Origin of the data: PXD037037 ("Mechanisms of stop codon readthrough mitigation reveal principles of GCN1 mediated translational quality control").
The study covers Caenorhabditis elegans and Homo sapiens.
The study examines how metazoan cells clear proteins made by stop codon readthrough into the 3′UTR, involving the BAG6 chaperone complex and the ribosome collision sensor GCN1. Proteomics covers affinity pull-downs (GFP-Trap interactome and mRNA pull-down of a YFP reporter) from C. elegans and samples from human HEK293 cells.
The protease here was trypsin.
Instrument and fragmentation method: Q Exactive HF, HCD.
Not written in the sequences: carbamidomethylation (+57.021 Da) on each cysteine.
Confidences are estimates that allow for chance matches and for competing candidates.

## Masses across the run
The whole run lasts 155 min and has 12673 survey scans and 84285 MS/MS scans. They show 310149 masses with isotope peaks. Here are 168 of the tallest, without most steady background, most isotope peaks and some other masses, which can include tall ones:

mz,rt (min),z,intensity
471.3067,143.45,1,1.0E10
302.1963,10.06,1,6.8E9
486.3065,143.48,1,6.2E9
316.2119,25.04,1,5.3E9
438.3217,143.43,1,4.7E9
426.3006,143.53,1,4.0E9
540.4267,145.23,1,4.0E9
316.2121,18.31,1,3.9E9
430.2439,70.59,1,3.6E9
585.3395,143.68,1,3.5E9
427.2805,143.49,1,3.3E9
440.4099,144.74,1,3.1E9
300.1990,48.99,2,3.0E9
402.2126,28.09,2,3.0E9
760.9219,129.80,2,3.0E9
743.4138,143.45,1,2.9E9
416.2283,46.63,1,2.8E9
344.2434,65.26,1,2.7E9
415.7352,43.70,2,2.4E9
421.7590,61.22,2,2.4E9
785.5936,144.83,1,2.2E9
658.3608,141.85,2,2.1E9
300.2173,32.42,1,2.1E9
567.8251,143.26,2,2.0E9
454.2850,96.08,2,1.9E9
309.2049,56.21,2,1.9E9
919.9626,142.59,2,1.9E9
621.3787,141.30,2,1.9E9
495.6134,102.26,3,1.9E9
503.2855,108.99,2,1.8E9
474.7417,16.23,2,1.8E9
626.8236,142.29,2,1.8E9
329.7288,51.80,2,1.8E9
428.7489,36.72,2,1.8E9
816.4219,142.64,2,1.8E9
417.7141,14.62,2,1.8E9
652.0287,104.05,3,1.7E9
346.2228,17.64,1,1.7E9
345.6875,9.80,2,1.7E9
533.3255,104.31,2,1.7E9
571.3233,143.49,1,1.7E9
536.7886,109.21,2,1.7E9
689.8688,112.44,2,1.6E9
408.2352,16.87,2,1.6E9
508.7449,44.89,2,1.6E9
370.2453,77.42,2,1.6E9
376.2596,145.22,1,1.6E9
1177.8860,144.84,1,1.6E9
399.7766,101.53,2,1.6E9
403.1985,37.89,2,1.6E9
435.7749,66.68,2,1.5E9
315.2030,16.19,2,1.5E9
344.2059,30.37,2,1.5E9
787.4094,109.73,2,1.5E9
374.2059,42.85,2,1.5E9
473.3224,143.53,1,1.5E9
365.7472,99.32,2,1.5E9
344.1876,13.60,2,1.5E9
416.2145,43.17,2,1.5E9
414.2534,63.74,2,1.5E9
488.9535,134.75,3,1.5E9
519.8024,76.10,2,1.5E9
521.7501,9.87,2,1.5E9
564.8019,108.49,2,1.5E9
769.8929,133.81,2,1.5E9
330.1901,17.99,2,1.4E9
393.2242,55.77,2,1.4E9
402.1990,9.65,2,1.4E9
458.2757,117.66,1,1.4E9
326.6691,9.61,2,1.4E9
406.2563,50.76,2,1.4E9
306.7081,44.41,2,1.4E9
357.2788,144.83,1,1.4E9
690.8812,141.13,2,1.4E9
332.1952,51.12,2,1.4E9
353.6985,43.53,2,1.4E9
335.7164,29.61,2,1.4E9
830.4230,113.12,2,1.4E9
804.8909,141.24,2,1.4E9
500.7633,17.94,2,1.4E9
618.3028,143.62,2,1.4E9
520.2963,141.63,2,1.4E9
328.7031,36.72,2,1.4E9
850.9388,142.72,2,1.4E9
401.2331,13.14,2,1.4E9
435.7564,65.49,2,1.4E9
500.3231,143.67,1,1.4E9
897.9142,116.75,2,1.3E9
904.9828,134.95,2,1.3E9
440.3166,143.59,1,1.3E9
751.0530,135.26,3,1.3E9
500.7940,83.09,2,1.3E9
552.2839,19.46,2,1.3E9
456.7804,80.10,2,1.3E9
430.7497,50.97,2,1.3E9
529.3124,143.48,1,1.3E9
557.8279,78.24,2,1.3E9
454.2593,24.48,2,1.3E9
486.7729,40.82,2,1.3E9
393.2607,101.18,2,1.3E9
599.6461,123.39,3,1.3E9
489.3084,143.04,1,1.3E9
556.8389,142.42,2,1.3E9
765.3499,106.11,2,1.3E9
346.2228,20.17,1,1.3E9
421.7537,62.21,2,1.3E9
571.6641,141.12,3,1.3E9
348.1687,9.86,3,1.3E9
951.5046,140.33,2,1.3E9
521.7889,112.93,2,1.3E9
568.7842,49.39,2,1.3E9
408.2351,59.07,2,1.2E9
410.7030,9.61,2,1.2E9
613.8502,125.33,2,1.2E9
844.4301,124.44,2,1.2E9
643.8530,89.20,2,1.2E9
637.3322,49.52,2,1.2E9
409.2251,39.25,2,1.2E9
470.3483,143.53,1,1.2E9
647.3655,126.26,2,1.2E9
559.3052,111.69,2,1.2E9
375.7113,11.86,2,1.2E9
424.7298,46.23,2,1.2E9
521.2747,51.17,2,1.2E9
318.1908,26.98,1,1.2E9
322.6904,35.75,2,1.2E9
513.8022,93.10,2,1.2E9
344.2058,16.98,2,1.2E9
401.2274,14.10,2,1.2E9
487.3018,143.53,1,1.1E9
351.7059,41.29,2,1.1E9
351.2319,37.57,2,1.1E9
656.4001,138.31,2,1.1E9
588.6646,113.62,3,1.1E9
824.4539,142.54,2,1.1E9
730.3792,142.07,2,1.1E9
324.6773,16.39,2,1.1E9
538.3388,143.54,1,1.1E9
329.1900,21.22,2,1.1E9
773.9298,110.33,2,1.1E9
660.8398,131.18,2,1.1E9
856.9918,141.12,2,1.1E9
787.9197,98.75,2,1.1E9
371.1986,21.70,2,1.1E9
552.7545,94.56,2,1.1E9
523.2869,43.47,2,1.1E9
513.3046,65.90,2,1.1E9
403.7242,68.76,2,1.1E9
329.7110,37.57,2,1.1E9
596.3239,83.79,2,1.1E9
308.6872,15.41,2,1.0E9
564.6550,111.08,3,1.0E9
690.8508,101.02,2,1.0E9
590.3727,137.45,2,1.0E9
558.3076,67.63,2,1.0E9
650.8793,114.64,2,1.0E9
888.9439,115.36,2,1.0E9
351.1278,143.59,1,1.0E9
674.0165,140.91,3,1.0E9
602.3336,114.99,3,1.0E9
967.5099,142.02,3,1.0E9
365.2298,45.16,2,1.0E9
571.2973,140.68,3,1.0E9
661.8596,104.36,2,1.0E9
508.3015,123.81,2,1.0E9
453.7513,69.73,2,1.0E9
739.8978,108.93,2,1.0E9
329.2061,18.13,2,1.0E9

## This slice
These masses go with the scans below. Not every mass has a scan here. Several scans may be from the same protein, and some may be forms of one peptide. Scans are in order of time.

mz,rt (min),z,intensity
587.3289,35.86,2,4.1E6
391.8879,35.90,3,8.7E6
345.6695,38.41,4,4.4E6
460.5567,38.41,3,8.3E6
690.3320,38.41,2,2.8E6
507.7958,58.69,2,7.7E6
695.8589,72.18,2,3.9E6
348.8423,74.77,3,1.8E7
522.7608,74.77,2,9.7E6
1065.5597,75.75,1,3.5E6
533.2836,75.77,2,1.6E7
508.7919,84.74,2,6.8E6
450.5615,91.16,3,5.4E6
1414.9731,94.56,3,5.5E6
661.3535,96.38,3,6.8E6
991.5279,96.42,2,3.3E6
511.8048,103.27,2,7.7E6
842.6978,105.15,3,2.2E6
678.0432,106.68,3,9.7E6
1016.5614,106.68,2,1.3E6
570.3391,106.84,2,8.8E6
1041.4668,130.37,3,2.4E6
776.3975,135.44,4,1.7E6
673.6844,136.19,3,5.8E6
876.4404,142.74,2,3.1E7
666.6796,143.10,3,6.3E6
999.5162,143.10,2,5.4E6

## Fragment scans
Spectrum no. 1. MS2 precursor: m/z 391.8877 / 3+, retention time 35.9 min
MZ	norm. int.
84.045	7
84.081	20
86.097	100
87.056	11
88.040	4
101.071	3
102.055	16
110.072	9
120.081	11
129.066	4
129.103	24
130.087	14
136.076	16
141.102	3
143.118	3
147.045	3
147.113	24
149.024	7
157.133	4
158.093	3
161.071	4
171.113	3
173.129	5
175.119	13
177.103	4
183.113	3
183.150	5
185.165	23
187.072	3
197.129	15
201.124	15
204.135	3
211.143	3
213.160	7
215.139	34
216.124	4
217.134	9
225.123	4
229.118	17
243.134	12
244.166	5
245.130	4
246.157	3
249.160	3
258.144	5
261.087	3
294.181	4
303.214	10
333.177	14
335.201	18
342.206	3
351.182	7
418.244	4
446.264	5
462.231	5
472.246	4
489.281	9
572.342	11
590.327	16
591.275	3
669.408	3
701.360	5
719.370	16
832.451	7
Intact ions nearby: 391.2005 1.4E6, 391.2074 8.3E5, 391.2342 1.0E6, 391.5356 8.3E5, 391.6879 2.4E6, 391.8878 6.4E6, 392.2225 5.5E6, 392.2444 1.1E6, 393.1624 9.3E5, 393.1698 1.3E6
Fragment annotation:
147.113,y1
303.214,y2
418.244,y3
489.281,y4
590.327,y5
719.370,y6
832.451,y7
213.160,b2
342.206,b3
129.103,y1-H2O
130.087,y1-NH3
472.246,y4-NH3
701.360,y6-H2O
351.182,y6-H2O++
185.165,a2
84.045,imm E-H2O
84.081,imm K-NH3
86.097,imm L/I
88.040,imm D
102.055,imm E
Peptide: IVEIETADRK, probability 0.99

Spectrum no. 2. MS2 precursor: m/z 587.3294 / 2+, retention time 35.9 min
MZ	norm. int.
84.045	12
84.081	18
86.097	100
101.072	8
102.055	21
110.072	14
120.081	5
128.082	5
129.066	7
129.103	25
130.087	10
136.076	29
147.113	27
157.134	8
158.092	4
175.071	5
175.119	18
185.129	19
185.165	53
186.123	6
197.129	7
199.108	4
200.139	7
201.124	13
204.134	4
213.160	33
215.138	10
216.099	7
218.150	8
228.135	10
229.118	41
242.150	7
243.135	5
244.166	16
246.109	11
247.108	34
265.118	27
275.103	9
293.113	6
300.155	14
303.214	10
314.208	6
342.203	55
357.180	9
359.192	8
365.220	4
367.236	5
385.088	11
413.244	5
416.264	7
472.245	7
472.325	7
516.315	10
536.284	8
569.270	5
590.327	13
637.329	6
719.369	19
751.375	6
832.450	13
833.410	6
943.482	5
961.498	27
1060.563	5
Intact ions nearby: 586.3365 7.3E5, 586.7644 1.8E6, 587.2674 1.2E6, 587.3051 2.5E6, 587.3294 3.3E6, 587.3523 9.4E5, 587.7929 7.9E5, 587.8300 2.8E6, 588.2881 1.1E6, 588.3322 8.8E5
Same neutral mass as scan 1, in a different charge state and at about the same time. Shared peaks include scan 1's b2, b3, y1, y2, y5, y6 and y7.
Fragment annotation:
147.113,y1
303.214,y2
590.327,y5
719.369,y6
832.450,y7
961.498,y8
1060.563,y9
213.160,b2
342.203,b3
129.103,y1-H2O
130.087,y1-NH3
943.482,y8-H2O
185.165,a2
314.208,a3
201.124,internal VE-CO
215.138,internal EI-CO
229.118,internal VE
243.135,internal EI
84.045,imm E-H2O
84.081,imm K-NH3
86.097,imm L/I
102.055,imm E
Peptide: IVEIETADRK, probability 0.99

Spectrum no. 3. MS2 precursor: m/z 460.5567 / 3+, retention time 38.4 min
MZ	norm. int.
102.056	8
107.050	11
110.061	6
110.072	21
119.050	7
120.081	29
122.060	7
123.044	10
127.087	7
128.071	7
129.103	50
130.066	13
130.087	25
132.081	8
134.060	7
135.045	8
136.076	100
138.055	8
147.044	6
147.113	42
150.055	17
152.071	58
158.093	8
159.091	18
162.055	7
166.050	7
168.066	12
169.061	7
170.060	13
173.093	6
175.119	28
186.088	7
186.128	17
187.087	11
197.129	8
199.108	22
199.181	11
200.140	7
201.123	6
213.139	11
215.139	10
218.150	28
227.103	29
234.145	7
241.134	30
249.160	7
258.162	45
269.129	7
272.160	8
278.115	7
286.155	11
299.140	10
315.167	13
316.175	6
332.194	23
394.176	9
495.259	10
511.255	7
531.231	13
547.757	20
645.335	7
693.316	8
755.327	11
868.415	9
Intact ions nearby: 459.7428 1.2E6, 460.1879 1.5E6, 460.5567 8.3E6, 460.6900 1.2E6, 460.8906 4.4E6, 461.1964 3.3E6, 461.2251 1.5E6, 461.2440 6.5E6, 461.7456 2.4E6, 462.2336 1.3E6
Fragment annotation:
147.113,y1
234.145,y2
394.176,y3
531.231,y4
755.327,y6
868.415,y7
547.757,y9++
286.155,b2
129.103,y1-H2O
130.087,y1-NH3
258.162,a2
102.056,imm E
110.072,imm H
159.091,imm W
Peptide: WVPEISHHCSK, probability 0.99

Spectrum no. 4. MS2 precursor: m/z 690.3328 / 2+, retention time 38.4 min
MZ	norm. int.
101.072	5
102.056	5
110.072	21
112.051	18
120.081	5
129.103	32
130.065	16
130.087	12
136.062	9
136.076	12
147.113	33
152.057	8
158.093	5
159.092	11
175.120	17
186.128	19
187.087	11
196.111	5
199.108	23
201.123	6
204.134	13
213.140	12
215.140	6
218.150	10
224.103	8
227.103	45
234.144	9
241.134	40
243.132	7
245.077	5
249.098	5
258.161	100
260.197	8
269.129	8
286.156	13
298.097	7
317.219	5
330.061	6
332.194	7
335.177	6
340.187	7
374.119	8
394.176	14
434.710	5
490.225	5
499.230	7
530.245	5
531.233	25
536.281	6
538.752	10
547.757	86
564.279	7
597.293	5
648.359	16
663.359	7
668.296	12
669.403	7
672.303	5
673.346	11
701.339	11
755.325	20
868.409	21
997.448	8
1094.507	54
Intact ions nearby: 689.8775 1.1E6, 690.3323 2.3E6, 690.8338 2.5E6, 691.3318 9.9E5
The same neutral mass as scan 3, in a different charge state and at about the same time. The peaks in common include that scan's b2, y1, y2, y3, y4, y6, y7 and y9++.
Fragment annotation:
147.113,y1
234.144,y2
394.176,y3
531.233,y4
668.296,y5
755.325,y6
868.409,y7
434.710,y7++
997.448,y8
499.230,y8++
1094.507,y9
547.757,y9++
597.293,y10++
286.156,b2
129.103,y1-H2O
130.087,y1-NH3
490.225,y8-H2O++
538.752,y9-H2O++
258.161,a2
199.108,internal PE-CO
201.123,internal IS
215.140,internal EI-CO
227.103,internal PE
243.132,internal EI
298.097,internal HC
340.187,internal PEI
564.279,internal PEISH
701.339,internal PEISHH
102.056,imm E
110.072,imm H
159.092,imm W
Peptide: WVPEISHHCSK, probability 0.99

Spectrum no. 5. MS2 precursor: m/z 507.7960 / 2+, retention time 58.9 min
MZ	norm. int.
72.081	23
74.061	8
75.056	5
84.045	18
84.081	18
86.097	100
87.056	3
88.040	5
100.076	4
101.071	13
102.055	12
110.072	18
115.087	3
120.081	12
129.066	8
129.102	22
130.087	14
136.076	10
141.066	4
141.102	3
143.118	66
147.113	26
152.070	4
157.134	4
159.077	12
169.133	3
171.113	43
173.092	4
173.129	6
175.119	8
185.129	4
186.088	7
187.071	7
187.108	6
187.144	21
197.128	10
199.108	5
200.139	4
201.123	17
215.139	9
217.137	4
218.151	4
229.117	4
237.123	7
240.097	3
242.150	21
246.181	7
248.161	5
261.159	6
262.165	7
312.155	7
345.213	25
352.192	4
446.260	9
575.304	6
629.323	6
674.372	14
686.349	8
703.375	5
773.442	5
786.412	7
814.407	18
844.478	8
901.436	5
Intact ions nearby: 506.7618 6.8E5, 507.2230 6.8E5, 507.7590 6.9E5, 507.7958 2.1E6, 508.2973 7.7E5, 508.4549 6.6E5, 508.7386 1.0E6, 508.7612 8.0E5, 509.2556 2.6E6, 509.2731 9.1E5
Fragment annotation:
147.113,y1
248.161,y2
345.213,y3
446.260,y4
575.304,y5
674.372,y6
773.442,y7
844.478,y8
171.113,b2
242.150,b3
129.102,y1-H2O
130.087,y1-NH3
143.118,a2
157.134,internal IA-CO
185.129,internal IA
199.108,internal TP
201.123,internal VE-CO
229.117,internal VE
72.081,imm V
74.061,imm T
84.045,imm E-H2O
84.081,imm K-NH3
86.097,imm L/I
102.055,imm E
Peptide: GIAVVETPTK, probability 0.99

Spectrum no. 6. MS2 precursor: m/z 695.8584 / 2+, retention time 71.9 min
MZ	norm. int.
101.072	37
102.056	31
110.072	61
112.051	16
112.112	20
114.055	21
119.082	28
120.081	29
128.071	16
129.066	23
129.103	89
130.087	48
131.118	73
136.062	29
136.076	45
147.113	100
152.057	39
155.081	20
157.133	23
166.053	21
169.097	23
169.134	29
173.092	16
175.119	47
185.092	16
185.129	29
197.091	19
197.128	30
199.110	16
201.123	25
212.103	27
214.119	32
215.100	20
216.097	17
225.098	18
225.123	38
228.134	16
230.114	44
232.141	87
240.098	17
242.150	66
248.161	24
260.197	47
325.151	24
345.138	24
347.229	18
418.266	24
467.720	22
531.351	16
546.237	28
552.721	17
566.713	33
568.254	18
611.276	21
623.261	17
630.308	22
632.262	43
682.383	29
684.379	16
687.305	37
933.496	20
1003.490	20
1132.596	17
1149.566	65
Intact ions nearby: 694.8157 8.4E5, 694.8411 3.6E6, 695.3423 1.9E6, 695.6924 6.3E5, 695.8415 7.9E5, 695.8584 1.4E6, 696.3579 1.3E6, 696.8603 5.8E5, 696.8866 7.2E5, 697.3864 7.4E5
Fragment annotation:
147.113,y1
260.197,y2
347.229,y3
418.266,y4
531.351,y5
933.496,y9
1149.566,y11
242.150,b2
129.103,y1-H2O
130.087,y1-NH3
630.308,y12-H2O++
225.123,b2-NH3
345.138,internal QSE
101.072,imm Q
102.056,imm E
Peptide: IQSESDAELASLK, probability 0.99

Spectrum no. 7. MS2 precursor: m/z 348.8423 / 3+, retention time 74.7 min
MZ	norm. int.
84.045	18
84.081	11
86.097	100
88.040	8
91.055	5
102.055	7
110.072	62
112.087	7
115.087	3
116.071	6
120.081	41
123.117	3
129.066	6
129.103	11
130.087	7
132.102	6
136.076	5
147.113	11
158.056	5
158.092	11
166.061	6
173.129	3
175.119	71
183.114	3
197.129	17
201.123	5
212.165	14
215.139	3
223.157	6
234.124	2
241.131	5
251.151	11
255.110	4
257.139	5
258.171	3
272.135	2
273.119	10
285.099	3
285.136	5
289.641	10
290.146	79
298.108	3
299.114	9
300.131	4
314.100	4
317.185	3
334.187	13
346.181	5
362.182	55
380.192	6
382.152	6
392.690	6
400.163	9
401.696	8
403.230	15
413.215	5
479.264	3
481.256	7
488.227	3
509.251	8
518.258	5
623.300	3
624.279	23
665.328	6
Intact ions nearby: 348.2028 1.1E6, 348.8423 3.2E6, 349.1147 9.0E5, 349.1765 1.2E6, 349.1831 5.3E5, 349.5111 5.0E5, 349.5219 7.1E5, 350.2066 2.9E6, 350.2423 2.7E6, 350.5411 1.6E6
Fragment annotation:
175.119,y1
290.146,y2
403.230,y3
518.258,y4
665.328,y5
401.696,y6++
380.192,b3
158.092,y1-NH3
272.135,y2-H2O
273.119,y2-NH3
392.690,y6-H2O++
362.182,b3-H2O
509.251,b4-H2O
624.279,b5-H2O
102.055,a1
215.139,a2
223.157,internal IH-CO
251.151,internal IH
257.139,internal HF-CO
285.136,internal HF
400.163,internal HFD
84.045,imm E-H2O
86.097,imm L/I
88.040,imm D
110.072,imm H
112.087,imm R-NH3
120.081,imm F
Peptide: EIHFDLDR, probability 0.99

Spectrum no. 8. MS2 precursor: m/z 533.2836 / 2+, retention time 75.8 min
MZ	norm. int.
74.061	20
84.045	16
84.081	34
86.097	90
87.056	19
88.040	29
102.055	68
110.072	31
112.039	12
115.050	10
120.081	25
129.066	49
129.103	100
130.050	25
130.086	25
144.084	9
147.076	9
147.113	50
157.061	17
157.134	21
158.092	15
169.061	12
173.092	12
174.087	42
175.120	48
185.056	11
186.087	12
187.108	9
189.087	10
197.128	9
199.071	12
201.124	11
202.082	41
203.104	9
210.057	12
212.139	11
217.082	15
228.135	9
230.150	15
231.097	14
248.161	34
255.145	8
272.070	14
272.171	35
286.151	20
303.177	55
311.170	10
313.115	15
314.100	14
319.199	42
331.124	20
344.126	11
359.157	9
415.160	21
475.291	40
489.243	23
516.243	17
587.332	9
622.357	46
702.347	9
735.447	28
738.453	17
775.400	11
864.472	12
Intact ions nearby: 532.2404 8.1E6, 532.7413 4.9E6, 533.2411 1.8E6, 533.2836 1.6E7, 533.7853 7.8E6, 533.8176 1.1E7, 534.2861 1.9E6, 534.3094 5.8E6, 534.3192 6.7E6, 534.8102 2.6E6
Fragment annotation:
147.113,y1
248.161,y2
319.199,y3
475.291,y5
622.357,y6
735.447,y7
202.082,b2
331.124,b3
129.103,y1-H2O
130.086,y1-NH3
230.150,y2-H2O
185.056,b2-NH3
313.115,b3-H2O
314.100,b3-NH3
87.056,a1
174.087,a2
228.135,internal GVA
74.061,imm T
84.045,imm E-H2O
84.081,imm K-NH3
86.097,imm L/I
102.055,imm E
120.081,imm F
Peptide: NSELFGVATK, probability 0.99

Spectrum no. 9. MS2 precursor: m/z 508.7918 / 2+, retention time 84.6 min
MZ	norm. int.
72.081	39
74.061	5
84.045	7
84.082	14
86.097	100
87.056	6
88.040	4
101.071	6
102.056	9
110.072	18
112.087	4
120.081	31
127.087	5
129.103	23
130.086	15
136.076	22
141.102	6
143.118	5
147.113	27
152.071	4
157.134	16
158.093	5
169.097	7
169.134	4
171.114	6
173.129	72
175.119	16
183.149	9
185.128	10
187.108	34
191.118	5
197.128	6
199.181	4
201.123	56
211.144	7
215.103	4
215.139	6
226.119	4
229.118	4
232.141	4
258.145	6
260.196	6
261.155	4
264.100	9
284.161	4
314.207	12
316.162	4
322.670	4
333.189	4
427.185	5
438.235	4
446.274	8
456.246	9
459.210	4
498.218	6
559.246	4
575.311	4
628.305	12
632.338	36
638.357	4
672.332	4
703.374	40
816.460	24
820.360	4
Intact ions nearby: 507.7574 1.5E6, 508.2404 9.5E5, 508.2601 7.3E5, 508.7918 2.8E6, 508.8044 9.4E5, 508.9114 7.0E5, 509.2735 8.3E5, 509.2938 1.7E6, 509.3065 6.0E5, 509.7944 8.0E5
Fragment annotation:
175.119,y1
232.141,y2
333.189,y3
446.274,y4
575.311,y5
632.338,y6
703.374,y7
816.460,y8
201.123,b2
314.207,b3
158.093,y1-NH3
316.162,y3-NH3
173.129,a2
157.134,internal LA-CO
185.128,internal LA
197.128,internal LT-H2O
215.139,internal LT
74.061,imm T
84.045,imm E-H2O
86.097,imm L/I
102.056,imm E
112.087,imm R-NH3
Peptide: SLLAGELTGR, probability 0.99

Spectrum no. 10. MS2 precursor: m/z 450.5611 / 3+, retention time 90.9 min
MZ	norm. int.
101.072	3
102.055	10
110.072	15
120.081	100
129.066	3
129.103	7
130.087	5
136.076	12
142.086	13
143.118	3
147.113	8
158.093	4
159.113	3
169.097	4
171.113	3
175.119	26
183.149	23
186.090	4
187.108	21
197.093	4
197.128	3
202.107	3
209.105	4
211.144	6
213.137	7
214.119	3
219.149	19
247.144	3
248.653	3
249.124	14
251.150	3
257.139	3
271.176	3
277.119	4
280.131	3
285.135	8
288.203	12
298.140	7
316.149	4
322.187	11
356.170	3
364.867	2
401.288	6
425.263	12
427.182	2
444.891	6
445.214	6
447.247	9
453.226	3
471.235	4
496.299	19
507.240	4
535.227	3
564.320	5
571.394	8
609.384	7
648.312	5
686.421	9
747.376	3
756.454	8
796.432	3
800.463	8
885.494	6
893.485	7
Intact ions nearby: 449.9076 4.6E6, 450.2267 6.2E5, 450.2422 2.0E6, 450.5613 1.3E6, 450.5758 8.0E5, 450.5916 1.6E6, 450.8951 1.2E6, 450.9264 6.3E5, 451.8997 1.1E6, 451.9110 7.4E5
Fragment annotation:
175.119,y1
288.203,y2
425.263,y3
213.137,y3++
496.299,y4
248.653,y4++
609.384,y5
756.454,y6
158.093,y1-NH3
271.176,y2-NH3
209.105,internal AH
251.150,internal HI
322.187,internal LAH
110.072,imm H
120.081,imm F
Peptide: SSNSM[Oxidation]AFLAHIR, probability 0.85

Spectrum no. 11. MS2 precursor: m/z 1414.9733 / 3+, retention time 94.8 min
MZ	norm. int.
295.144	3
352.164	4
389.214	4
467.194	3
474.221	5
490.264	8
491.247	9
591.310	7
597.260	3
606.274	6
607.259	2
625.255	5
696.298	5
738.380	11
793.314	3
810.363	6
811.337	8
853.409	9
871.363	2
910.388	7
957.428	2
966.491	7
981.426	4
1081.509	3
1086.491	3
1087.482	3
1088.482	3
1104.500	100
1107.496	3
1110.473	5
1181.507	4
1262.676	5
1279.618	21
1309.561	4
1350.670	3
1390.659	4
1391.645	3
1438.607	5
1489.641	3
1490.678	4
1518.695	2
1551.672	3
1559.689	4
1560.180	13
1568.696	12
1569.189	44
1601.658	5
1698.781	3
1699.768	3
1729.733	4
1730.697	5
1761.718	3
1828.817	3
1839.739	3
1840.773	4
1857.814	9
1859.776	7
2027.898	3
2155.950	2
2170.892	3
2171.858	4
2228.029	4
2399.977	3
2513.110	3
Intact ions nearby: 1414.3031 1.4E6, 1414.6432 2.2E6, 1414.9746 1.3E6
Fragment annotation: nothing assigned
Peptide: unidentified

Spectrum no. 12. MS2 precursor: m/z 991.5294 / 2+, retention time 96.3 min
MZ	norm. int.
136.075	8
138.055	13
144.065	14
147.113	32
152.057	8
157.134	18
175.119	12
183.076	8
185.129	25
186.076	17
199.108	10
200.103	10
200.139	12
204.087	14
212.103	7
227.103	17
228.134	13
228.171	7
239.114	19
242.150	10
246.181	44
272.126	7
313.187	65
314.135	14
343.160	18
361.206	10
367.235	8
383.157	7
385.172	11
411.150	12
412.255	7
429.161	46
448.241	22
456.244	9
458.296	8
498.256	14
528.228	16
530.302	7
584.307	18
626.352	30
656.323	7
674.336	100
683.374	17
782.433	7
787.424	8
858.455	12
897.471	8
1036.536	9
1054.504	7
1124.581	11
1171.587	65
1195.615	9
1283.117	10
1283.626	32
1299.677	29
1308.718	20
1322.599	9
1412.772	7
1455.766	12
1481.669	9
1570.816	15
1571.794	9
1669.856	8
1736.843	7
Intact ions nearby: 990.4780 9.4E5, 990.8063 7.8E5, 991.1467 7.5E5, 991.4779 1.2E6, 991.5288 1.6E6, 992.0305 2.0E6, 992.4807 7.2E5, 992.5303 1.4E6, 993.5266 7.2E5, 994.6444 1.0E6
Fragment annotation:
147.113,y1
246.181,y2
361.206,y3
448.241,y4
674.336,y6
787.424,y7
858.455,y8
1171.587,y11
1299.677,y12
1455.766,y14
1570.816,y15
1669.856,y16
185.129,b2
313.187,b3
412.255,b4
584.307,b6
683.374,b7
1124.581,b11
1195.615,b12
1308.718,b13
228.171,y2-H2O
656.323,y6-H2O
157.134,a2
199.108,internal PT
200.139,internal QV-CO
227.103,internal PE
228.134,internal QV
242.150,internal LQ
272.126,internal VDG
314.135,internal PTD
343.160,internal QVD
385.172,internal PTDA
429.161,internal PESD
456.244,internal LQVD
498.256,internal PTDAL
528.228,internal PESDV
Peptide: ALQVDGVKPTDALPESDVK, probability 0.99

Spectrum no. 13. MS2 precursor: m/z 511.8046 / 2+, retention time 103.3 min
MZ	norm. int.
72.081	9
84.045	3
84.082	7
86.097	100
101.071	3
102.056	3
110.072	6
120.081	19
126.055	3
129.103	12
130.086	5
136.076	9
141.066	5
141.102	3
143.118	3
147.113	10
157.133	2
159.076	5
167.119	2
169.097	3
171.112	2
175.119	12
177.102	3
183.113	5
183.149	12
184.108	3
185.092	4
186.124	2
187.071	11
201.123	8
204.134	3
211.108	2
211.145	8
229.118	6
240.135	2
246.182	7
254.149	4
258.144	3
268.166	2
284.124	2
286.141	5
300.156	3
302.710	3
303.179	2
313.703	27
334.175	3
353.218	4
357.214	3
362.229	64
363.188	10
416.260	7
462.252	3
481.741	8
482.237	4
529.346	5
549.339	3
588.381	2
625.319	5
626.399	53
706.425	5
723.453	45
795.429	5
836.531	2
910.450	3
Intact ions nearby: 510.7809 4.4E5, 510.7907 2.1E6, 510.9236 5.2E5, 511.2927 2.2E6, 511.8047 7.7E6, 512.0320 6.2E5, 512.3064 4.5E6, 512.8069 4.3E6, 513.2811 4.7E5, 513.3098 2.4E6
Fragment annotation:
175.119,y1
303.179,y2
416.260,y3
529.346,y4
626.399,y5
313.703,y5++
723.453,y6
362.229,y6++
836.531,y7
187.071,b2
300.156,b3
706.425,y6-NH3
159.076,a2
183.149,internal LP-CO
201.123,internal DL-CO
211.145,internal LP
229.118,internal DL
549.339,internal PPLLQ
84.045,imm Q-NH3
86.097,imm L/I
101.071,imm Q
Peptide: ADLPPLLQR, probability 0.99

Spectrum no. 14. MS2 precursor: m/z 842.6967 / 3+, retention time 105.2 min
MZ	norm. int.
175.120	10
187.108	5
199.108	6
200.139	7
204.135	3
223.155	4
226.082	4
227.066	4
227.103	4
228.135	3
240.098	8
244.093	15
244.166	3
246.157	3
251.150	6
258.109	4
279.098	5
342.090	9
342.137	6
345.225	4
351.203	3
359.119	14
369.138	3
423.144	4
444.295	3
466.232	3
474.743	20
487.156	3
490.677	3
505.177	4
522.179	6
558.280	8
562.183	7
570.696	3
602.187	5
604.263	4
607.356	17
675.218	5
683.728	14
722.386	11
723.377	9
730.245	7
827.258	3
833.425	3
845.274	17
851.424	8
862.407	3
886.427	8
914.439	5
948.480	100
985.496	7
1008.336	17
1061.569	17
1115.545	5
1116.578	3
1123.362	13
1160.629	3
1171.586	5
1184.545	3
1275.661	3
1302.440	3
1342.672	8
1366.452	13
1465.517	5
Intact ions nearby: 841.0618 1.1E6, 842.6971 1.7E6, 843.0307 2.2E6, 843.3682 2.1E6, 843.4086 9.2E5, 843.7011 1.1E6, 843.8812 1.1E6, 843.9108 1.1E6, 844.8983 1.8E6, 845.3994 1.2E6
Fragment annotation:
175.120,y1
246.157,y2
345.225,y3
444.295,y4
607.356,y5
722.386,y6
851.424,y7
948.480,y8
474.743,y8++
1061.569,y9
1160.629,y10
1275.661,y11
487.156,b4
602.187,b5
730.245,b6
845.274,b7
423.144,b7++
1008.336,b8
1123.362,b9
562.183,b9++
1366.452,b11
683.728,b11++
1465.517,b12
833.425,y7-H2O
466.232,y8-NH3++
827.258,b7-H2O
675.218,b11-NH3++
199.108,internal PE-CO
227.103,internal PE
244.093,internal DQ
279.098,internal DY
359.119,internal DDQ
522.179,internal DQDY
604.263,internal PEDYV
Peptide: M[Oxidation]SHDDQDYDQDVIPEDYVVAR, probability 0.99

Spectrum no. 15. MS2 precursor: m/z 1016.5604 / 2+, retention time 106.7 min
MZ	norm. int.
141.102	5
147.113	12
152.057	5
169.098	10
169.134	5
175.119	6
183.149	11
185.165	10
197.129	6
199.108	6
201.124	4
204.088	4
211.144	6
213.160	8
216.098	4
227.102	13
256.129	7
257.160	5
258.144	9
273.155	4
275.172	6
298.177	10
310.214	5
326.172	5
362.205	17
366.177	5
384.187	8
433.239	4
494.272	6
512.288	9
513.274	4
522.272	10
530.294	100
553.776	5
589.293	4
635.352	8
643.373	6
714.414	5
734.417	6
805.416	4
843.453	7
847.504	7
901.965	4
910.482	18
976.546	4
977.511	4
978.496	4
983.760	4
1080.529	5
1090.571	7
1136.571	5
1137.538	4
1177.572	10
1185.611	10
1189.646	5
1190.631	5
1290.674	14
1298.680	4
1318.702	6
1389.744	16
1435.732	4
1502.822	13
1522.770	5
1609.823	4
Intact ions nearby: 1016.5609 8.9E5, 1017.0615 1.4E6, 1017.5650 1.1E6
Fragment annotation:
147.113,y1
275.172,y2
362.205,y3
433.239,y4
530.294,y5
643.373,y6
714.414,y7
843.453,y8
1185.611,y11
1298.680,y12
1435.732,y13
1522.770,y14
1609.823,y15
805.416,y15++
910.482,y17++
213.160,b2
310.214,b3
734.417,b7
847.504,b8
976.546,b9
1090.571,b10
1189.646,b11
1318.702,b12
1389.744,b13
1502.822,b14
257.160,y2-H2O
258.144,y2-NH3
512.288,y5-H2O
513.274,y5-NH3
901.965,y17-NH3++
185.165,a2
141.102,internal PA-CO
169.098,internal PA
183.149,internal LP-CO
201.124,internal IS
211.144,internal LP
216.098,internal SQ
256.129,internal PAS
298.177,internal PIS
384.187,internal PASQ
635.352,internal PISSHI
Peptide: VLPISSHIENVEAIPASQK, probability 0.99

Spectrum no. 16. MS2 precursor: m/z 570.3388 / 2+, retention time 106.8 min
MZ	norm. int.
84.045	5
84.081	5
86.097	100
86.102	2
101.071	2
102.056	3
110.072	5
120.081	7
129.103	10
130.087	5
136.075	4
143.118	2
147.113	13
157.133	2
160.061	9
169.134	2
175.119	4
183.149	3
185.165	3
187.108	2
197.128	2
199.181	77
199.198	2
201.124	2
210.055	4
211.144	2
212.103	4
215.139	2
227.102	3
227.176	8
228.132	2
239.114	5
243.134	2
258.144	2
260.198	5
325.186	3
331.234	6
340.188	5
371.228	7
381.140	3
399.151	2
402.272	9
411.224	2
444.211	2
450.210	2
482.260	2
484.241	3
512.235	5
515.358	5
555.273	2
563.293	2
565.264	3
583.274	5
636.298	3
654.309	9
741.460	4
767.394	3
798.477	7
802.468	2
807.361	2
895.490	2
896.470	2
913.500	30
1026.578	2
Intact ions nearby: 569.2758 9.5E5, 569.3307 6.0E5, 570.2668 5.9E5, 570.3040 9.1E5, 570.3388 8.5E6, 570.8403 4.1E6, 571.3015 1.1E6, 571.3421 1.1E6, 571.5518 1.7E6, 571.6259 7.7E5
Fragment annotation:
147.113,y1
260.198,y2
331.234,y3
402.272,y4
515.358,y5
741.460,y7
371.228,y7++
798.477,y8
913.500,y9
1026.578,y10
227.176,b2
129.103,y1-H2O
130.087,y1-NH3
895.490,y9-H2O
896.470,y9-NH3
199.181,a2
215.139,internal EL-CO
227.102,internal PE
243.134,internal EL
340.188,internal PEL
399.151,internal N[Deamidated]GPE
411.224,internal PELA
482.260,internal PELAA
84.045,imm E-H2O
84.081,imm K-NH3
86.097,imm L/I
102.056,imm E
Peptide: LIN[Deamidated]GPELAALK, probability 0.99

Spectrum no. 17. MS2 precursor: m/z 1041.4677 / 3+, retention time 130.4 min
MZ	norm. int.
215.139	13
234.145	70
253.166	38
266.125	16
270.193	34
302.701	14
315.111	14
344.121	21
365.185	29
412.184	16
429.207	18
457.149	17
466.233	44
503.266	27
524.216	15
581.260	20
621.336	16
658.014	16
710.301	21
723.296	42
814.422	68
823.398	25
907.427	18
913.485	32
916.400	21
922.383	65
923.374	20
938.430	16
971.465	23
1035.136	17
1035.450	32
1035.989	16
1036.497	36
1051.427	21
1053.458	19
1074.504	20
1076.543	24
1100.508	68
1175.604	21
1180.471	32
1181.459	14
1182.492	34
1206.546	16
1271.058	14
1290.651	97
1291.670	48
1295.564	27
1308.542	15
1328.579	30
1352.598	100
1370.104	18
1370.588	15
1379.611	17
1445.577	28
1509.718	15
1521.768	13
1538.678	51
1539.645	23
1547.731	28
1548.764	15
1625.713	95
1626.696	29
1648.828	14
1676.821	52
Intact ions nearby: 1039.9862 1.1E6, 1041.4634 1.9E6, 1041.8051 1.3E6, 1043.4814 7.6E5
Fragment annotation:
234.145,y2
365.185,y3
466.233,y4
581.260,y5
710.301,y6
922.383,y8
1051.427,y9
1180.471,y10
1308.542,y11
1445.577,y12
723.296,y12++
270.193,b2
814.422,b7
913.485,b8
1076.543,b9
1290.651,b11
1676.821,b14
907.427,b15++
971.465,b16++
1035.989,b17++
1100.508,b18++
1206.546,b20++
1271.058,b21++
1328.579,b22++
253.166,b2-NH3
1370.104,b23-H2O++
1370.588,b23-NH3++
1035.136,precursor-H2O+++
1035.450,precursor-NH3+++
266.125,internal HQ
1036.497,b17++ iso1
Peptide: IRPFNADVYVDWAEHQEEPDEDTMSK with an M+1 precursor, probability 0.99

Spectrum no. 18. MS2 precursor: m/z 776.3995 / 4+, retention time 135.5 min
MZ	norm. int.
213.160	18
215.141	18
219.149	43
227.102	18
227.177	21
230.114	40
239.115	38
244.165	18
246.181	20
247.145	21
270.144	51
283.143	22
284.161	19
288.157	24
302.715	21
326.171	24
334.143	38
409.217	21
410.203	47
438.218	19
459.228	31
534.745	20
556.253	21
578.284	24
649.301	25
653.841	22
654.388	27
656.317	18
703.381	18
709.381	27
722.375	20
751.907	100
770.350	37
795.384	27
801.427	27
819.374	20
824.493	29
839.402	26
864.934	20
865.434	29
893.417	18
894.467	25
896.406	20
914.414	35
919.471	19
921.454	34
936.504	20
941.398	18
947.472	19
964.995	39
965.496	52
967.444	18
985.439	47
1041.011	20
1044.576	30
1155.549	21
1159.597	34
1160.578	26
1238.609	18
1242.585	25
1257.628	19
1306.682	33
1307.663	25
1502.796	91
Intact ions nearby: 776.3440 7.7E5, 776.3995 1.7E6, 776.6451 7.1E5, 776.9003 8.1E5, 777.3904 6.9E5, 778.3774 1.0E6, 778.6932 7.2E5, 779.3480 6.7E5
Fragment annotation:
246.181,y2
654.388,y6
824.493,y8
1044.576,y10
1159.597,y11
1306.682,y12
653.841,y12++
703.381,y13++
1502.796,y14
751.907,y14++
801.427,y15++
239.115,b2
409.217,b4
556.253,b5
770.350,b7
914.414,b9
985.439,b10
936.504,y18-NH3++
896.406,b9-H2O
967.444,b10-H2O
534.745,b11-H2O++
649.301,b13-H2O++
219.149,internal VF-CO
230.114,internal TQ
247.145,internal VF
270.144,internal TSV-H2O
288.157,internal TSV
Peptide: THGLM[Oxidation]VDSGATQTSVVPVFDGYAVTHAVVK, probability 0.99

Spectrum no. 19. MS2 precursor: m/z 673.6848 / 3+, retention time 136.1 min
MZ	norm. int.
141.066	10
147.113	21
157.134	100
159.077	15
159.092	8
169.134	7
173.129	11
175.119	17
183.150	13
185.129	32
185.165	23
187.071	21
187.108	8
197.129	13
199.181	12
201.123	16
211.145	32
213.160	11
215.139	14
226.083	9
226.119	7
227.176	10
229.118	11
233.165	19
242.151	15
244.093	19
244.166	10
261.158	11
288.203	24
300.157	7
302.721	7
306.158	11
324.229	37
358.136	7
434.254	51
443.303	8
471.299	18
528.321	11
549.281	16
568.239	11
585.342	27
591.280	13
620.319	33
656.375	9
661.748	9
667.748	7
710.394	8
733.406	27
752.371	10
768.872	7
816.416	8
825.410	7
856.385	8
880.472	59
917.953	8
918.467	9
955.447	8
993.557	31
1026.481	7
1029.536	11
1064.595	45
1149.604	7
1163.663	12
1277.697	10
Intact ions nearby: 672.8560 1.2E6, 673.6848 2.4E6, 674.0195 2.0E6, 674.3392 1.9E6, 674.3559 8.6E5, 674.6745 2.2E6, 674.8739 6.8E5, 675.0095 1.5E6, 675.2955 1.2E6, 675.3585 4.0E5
Fragment annotation:
147.113,y1
434.254,y3
549.281,y4
620.319,y5
733.406,y6
880.472,y7
993.557,y8
1064.595,y9
1163.663,y10
1277.697,y11
917.953,y16++
185.129,b2
242.151,b3
856.385,b8
955.447,b9
1026.481,b10
816.416,y14-NH3++
157.134,a2
159.077,internal GE-CO
187.071,internal GE
226.083,internal NE-H2O
233.165,internal IF-CO
244.093,internal NE
261.158,internal IF
300.157,internal IGE
358.136,internal NEN
Peptide: AIGEQNENVAIFLADMRK, probability 0.99

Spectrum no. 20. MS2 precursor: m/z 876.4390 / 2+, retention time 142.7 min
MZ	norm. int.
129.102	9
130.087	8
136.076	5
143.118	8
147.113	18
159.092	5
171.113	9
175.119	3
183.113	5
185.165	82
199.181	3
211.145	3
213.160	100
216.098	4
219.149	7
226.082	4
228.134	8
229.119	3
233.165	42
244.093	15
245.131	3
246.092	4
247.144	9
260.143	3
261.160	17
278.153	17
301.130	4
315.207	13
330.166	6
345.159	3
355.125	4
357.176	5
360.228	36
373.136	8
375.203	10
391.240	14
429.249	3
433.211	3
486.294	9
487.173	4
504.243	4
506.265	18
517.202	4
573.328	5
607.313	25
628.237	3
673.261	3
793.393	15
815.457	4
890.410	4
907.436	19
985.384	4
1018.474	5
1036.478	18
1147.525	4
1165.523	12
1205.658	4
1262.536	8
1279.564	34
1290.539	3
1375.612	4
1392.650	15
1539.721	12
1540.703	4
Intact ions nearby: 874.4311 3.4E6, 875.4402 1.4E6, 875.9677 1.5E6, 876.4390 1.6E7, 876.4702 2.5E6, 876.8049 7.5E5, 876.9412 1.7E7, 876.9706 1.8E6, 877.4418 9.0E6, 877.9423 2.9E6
Fragment annotation:
147.113,y1
278.153,y2
391.240,y3
506.265,y4
607.313,y5
793.393,y6
907.436,y7
1036.478,y8
1165.523,y9
1279.564,y10
1392.650,y11
1539.721,y12
213.160,b2
360.228,b3
129.102,y1-H2O
130.087,y1-NH3
260.143,y2-H2O
890.410,y7-NH3
1018.474,y8-H2O
1262.536,y10-NH3
1375.612,y11-NH3
185.165,a2
216.098,internal NE-CO
219.149,internal VF-CO
226.082,internal NE-H2O
228.134,internal LN
229.119,internal DL
233.165,internal FL-CO
244.093,internal NE
245.131,internal LM
247.144,internal VF
261.160,internal FL
301.130,internal NW
330.166,internal TDL
355.125,internal NEE-H2O
357.176,internal LNE
373.136,internal NEE
375.203,internal FLN
504.243,internal FLNE
517.202,internal NWTD
159.092,imm W
Peptide: LVFLNEENWTDLMK, probability 0.99

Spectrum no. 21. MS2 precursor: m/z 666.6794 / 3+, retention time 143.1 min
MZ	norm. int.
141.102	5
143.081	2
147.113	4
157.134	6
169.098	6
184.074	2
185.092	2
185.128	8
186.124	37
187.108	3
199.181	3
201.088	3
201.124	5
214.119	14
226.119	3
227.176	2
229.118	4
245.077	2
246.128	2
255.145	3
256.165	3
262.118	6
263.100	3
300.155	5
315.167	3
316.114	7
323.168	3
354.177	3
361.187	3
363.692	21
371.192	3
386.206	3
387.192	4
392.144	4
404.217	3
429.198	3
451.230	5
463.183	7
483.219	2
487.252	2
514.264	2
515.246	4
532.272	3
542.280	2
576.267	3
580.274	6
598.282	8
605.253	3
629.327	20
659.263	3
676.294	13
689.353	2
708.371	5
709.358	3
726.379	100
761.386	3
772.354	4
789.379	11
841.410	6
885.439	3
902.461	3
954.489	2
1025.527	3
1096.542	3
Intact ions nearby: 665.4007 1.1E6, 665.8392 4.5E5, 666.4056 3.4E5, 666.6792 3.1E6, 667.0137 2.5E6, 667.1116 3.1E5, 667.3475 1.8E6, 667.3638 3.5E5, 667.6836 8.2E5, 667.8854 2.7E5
Fragment annotation:
147.113,y1
404.217,y3
532.272,y4
629.327,y5
315.167,y5++
726.379,y6
363.692,y6++
841.410,y7
954.489,y8
1025.527,y9
214.119,b2
361.187,b3
605.253,b5
676.294,b6
789.379,b7
902.461,b8
386.206,y3-H2O
514.264,y4-H2O
515.246,y4-NH3
708.371,y6-H2O
709.358,y6-NH3
659.263,b6-NH3
772.354,b7-NH3
885.439,b8-NH3
186.124,a2
761.386,a7
143.081,internal AA
157.134,internal AI-CO
185.128,internal AI
199.181,internal IL-CO
201.088,internal EA
201.124,internal LD-CO
226.119,internal PQ
227.176,internal IL
229.118,internal LD
245.077,internal DE
256.165,internal LAA
300.155,internal ALD
316.114,internal DEA
354.177,internal PQQ
371.192,internal AALD
392.144,internal FDE
429.198,internal DEAI
451.230,internal PPQQ
463.183,internal FDEA
483.219,internal PQQE
580.274,internal PPQQE
Peptide: NVFDEAILAALDPPQQEK, probability 0.99

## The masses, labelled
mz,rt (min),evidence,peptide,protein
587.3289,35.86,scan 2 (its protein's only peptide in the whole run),IVEIETADRK,Uncharacterized protein (A0A2X0RE13) (rests on one peptide)
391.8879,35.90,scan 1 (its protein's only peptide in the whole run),IVEIETADRK,Uncharacterized protein (A0A2X0RE13) (rests on one peptide)
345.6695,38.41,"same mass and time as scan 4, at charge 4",WVPEISHHCSK,cdc-42
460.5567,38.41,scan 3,WVPEISHHCSK,cdc-42
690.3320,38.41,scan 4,WVPEISHHCSK,cdc-42
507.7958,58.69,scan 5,GIAVVETPTK,pgm-1
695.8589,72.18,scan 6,IQSESDAELASLK,nath-10
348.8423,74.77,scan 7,EIHFDLDR,Coiled-coil domain-containing protein 51 (H2KZ70)
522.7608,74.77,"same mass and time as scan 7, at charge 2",EIHFDLDR,Coiled-coil domain-containing protein 51 (H2KZ70)
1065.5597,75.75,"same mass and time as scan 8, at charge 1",NSELFGVATK,hrpr-1
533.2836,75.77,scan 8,NSELFGVATK,hrpr-1
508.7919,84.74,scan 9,SLLAGELTGR,pgm-1
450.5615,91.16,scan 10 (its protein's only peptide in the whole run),SSNSM[Oxidation]AFLAHIR,ZNF407 (rests on one peptide)
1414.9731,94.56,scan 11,unknown,-
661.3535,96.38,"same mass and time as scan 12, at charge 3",ALQVDGVKPTDALPESDVK,Coiled-coil domain-containing protein 51 (H2KZ70)
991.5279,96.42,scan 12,ALQVDGVKPTDALPESDVK,Coiled-coil domain-containing protein 51 (H2KZ70)
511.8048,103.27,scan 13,ADLPPLLQR,nath-10
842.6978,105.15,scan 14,M[Oxidation]SHDDQDYDQDVIPEDYVVAR,mex-5
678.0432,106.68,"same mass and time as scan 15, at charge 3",VLPISSHIENVEAIPASQK,nath-10
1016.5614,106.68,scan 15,VLPISSHIENVEAIPASQK,nath-10
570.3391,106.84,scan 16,LIN[Deamidated]GPELAALK,hrpr-1
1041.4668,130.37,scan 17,IRPFNADVYVDWAEHQEEPDEDTMSK with an M+1 precursor,hrpr-1
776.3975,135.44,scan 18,THGLM[Oxidation]VDSGATQTSVVPVFDGYAVTHAVVK,swsn-6
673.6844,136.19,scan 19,AIGEQNENVAIFLADMRK,Coiled-coil domain-containing protein 51 (H2KZ70)
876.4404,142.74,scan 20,LVFLNEENWTDLMK,dpy-11
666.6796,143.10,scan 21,NVFDEAILAALDPPQQEK,cdc-42
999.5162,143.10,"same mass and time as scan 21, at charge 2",NVFDEAILAALDPPQQEK,cdc-42

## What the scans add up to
- Scans 3, 4 and 21: 2 peptides of Cell division control protein 42 homolog (cdc-42, Q05062). These scans cover residues 97-107 and 167-184 of its 191 residues.
- Scans 5 and 9: 2 peptides of phosphoglucomutase (alpha-D-glucose-1,6-bisphosphate-dependent) (pgm-1, Q21742). These scans cover residues 2-11 and 213-222 of its 568 residues.
- Scans 6, 13 and 15: 3 peptides of RNA cytidine acetyltransferase (nath-10, O01757). These scans cover residues 205-223, 225-237 and 687-695 of its 1043 residues.
- Scans 7, 12 and 19: 3 peptides of Coiled-coil domain-containing protein 51 (CELE_ZC477.3, H2KZ70). These scans cover residues 85-92 and 200-236 of its 330 residues.
- Scans 8, 16 and 17: 3 peptides of RRM domain-containing protein (hrpr-1, Q9NLD1). These scans cover residues 115-124, 152-162 and 350-375 of its 611 residues.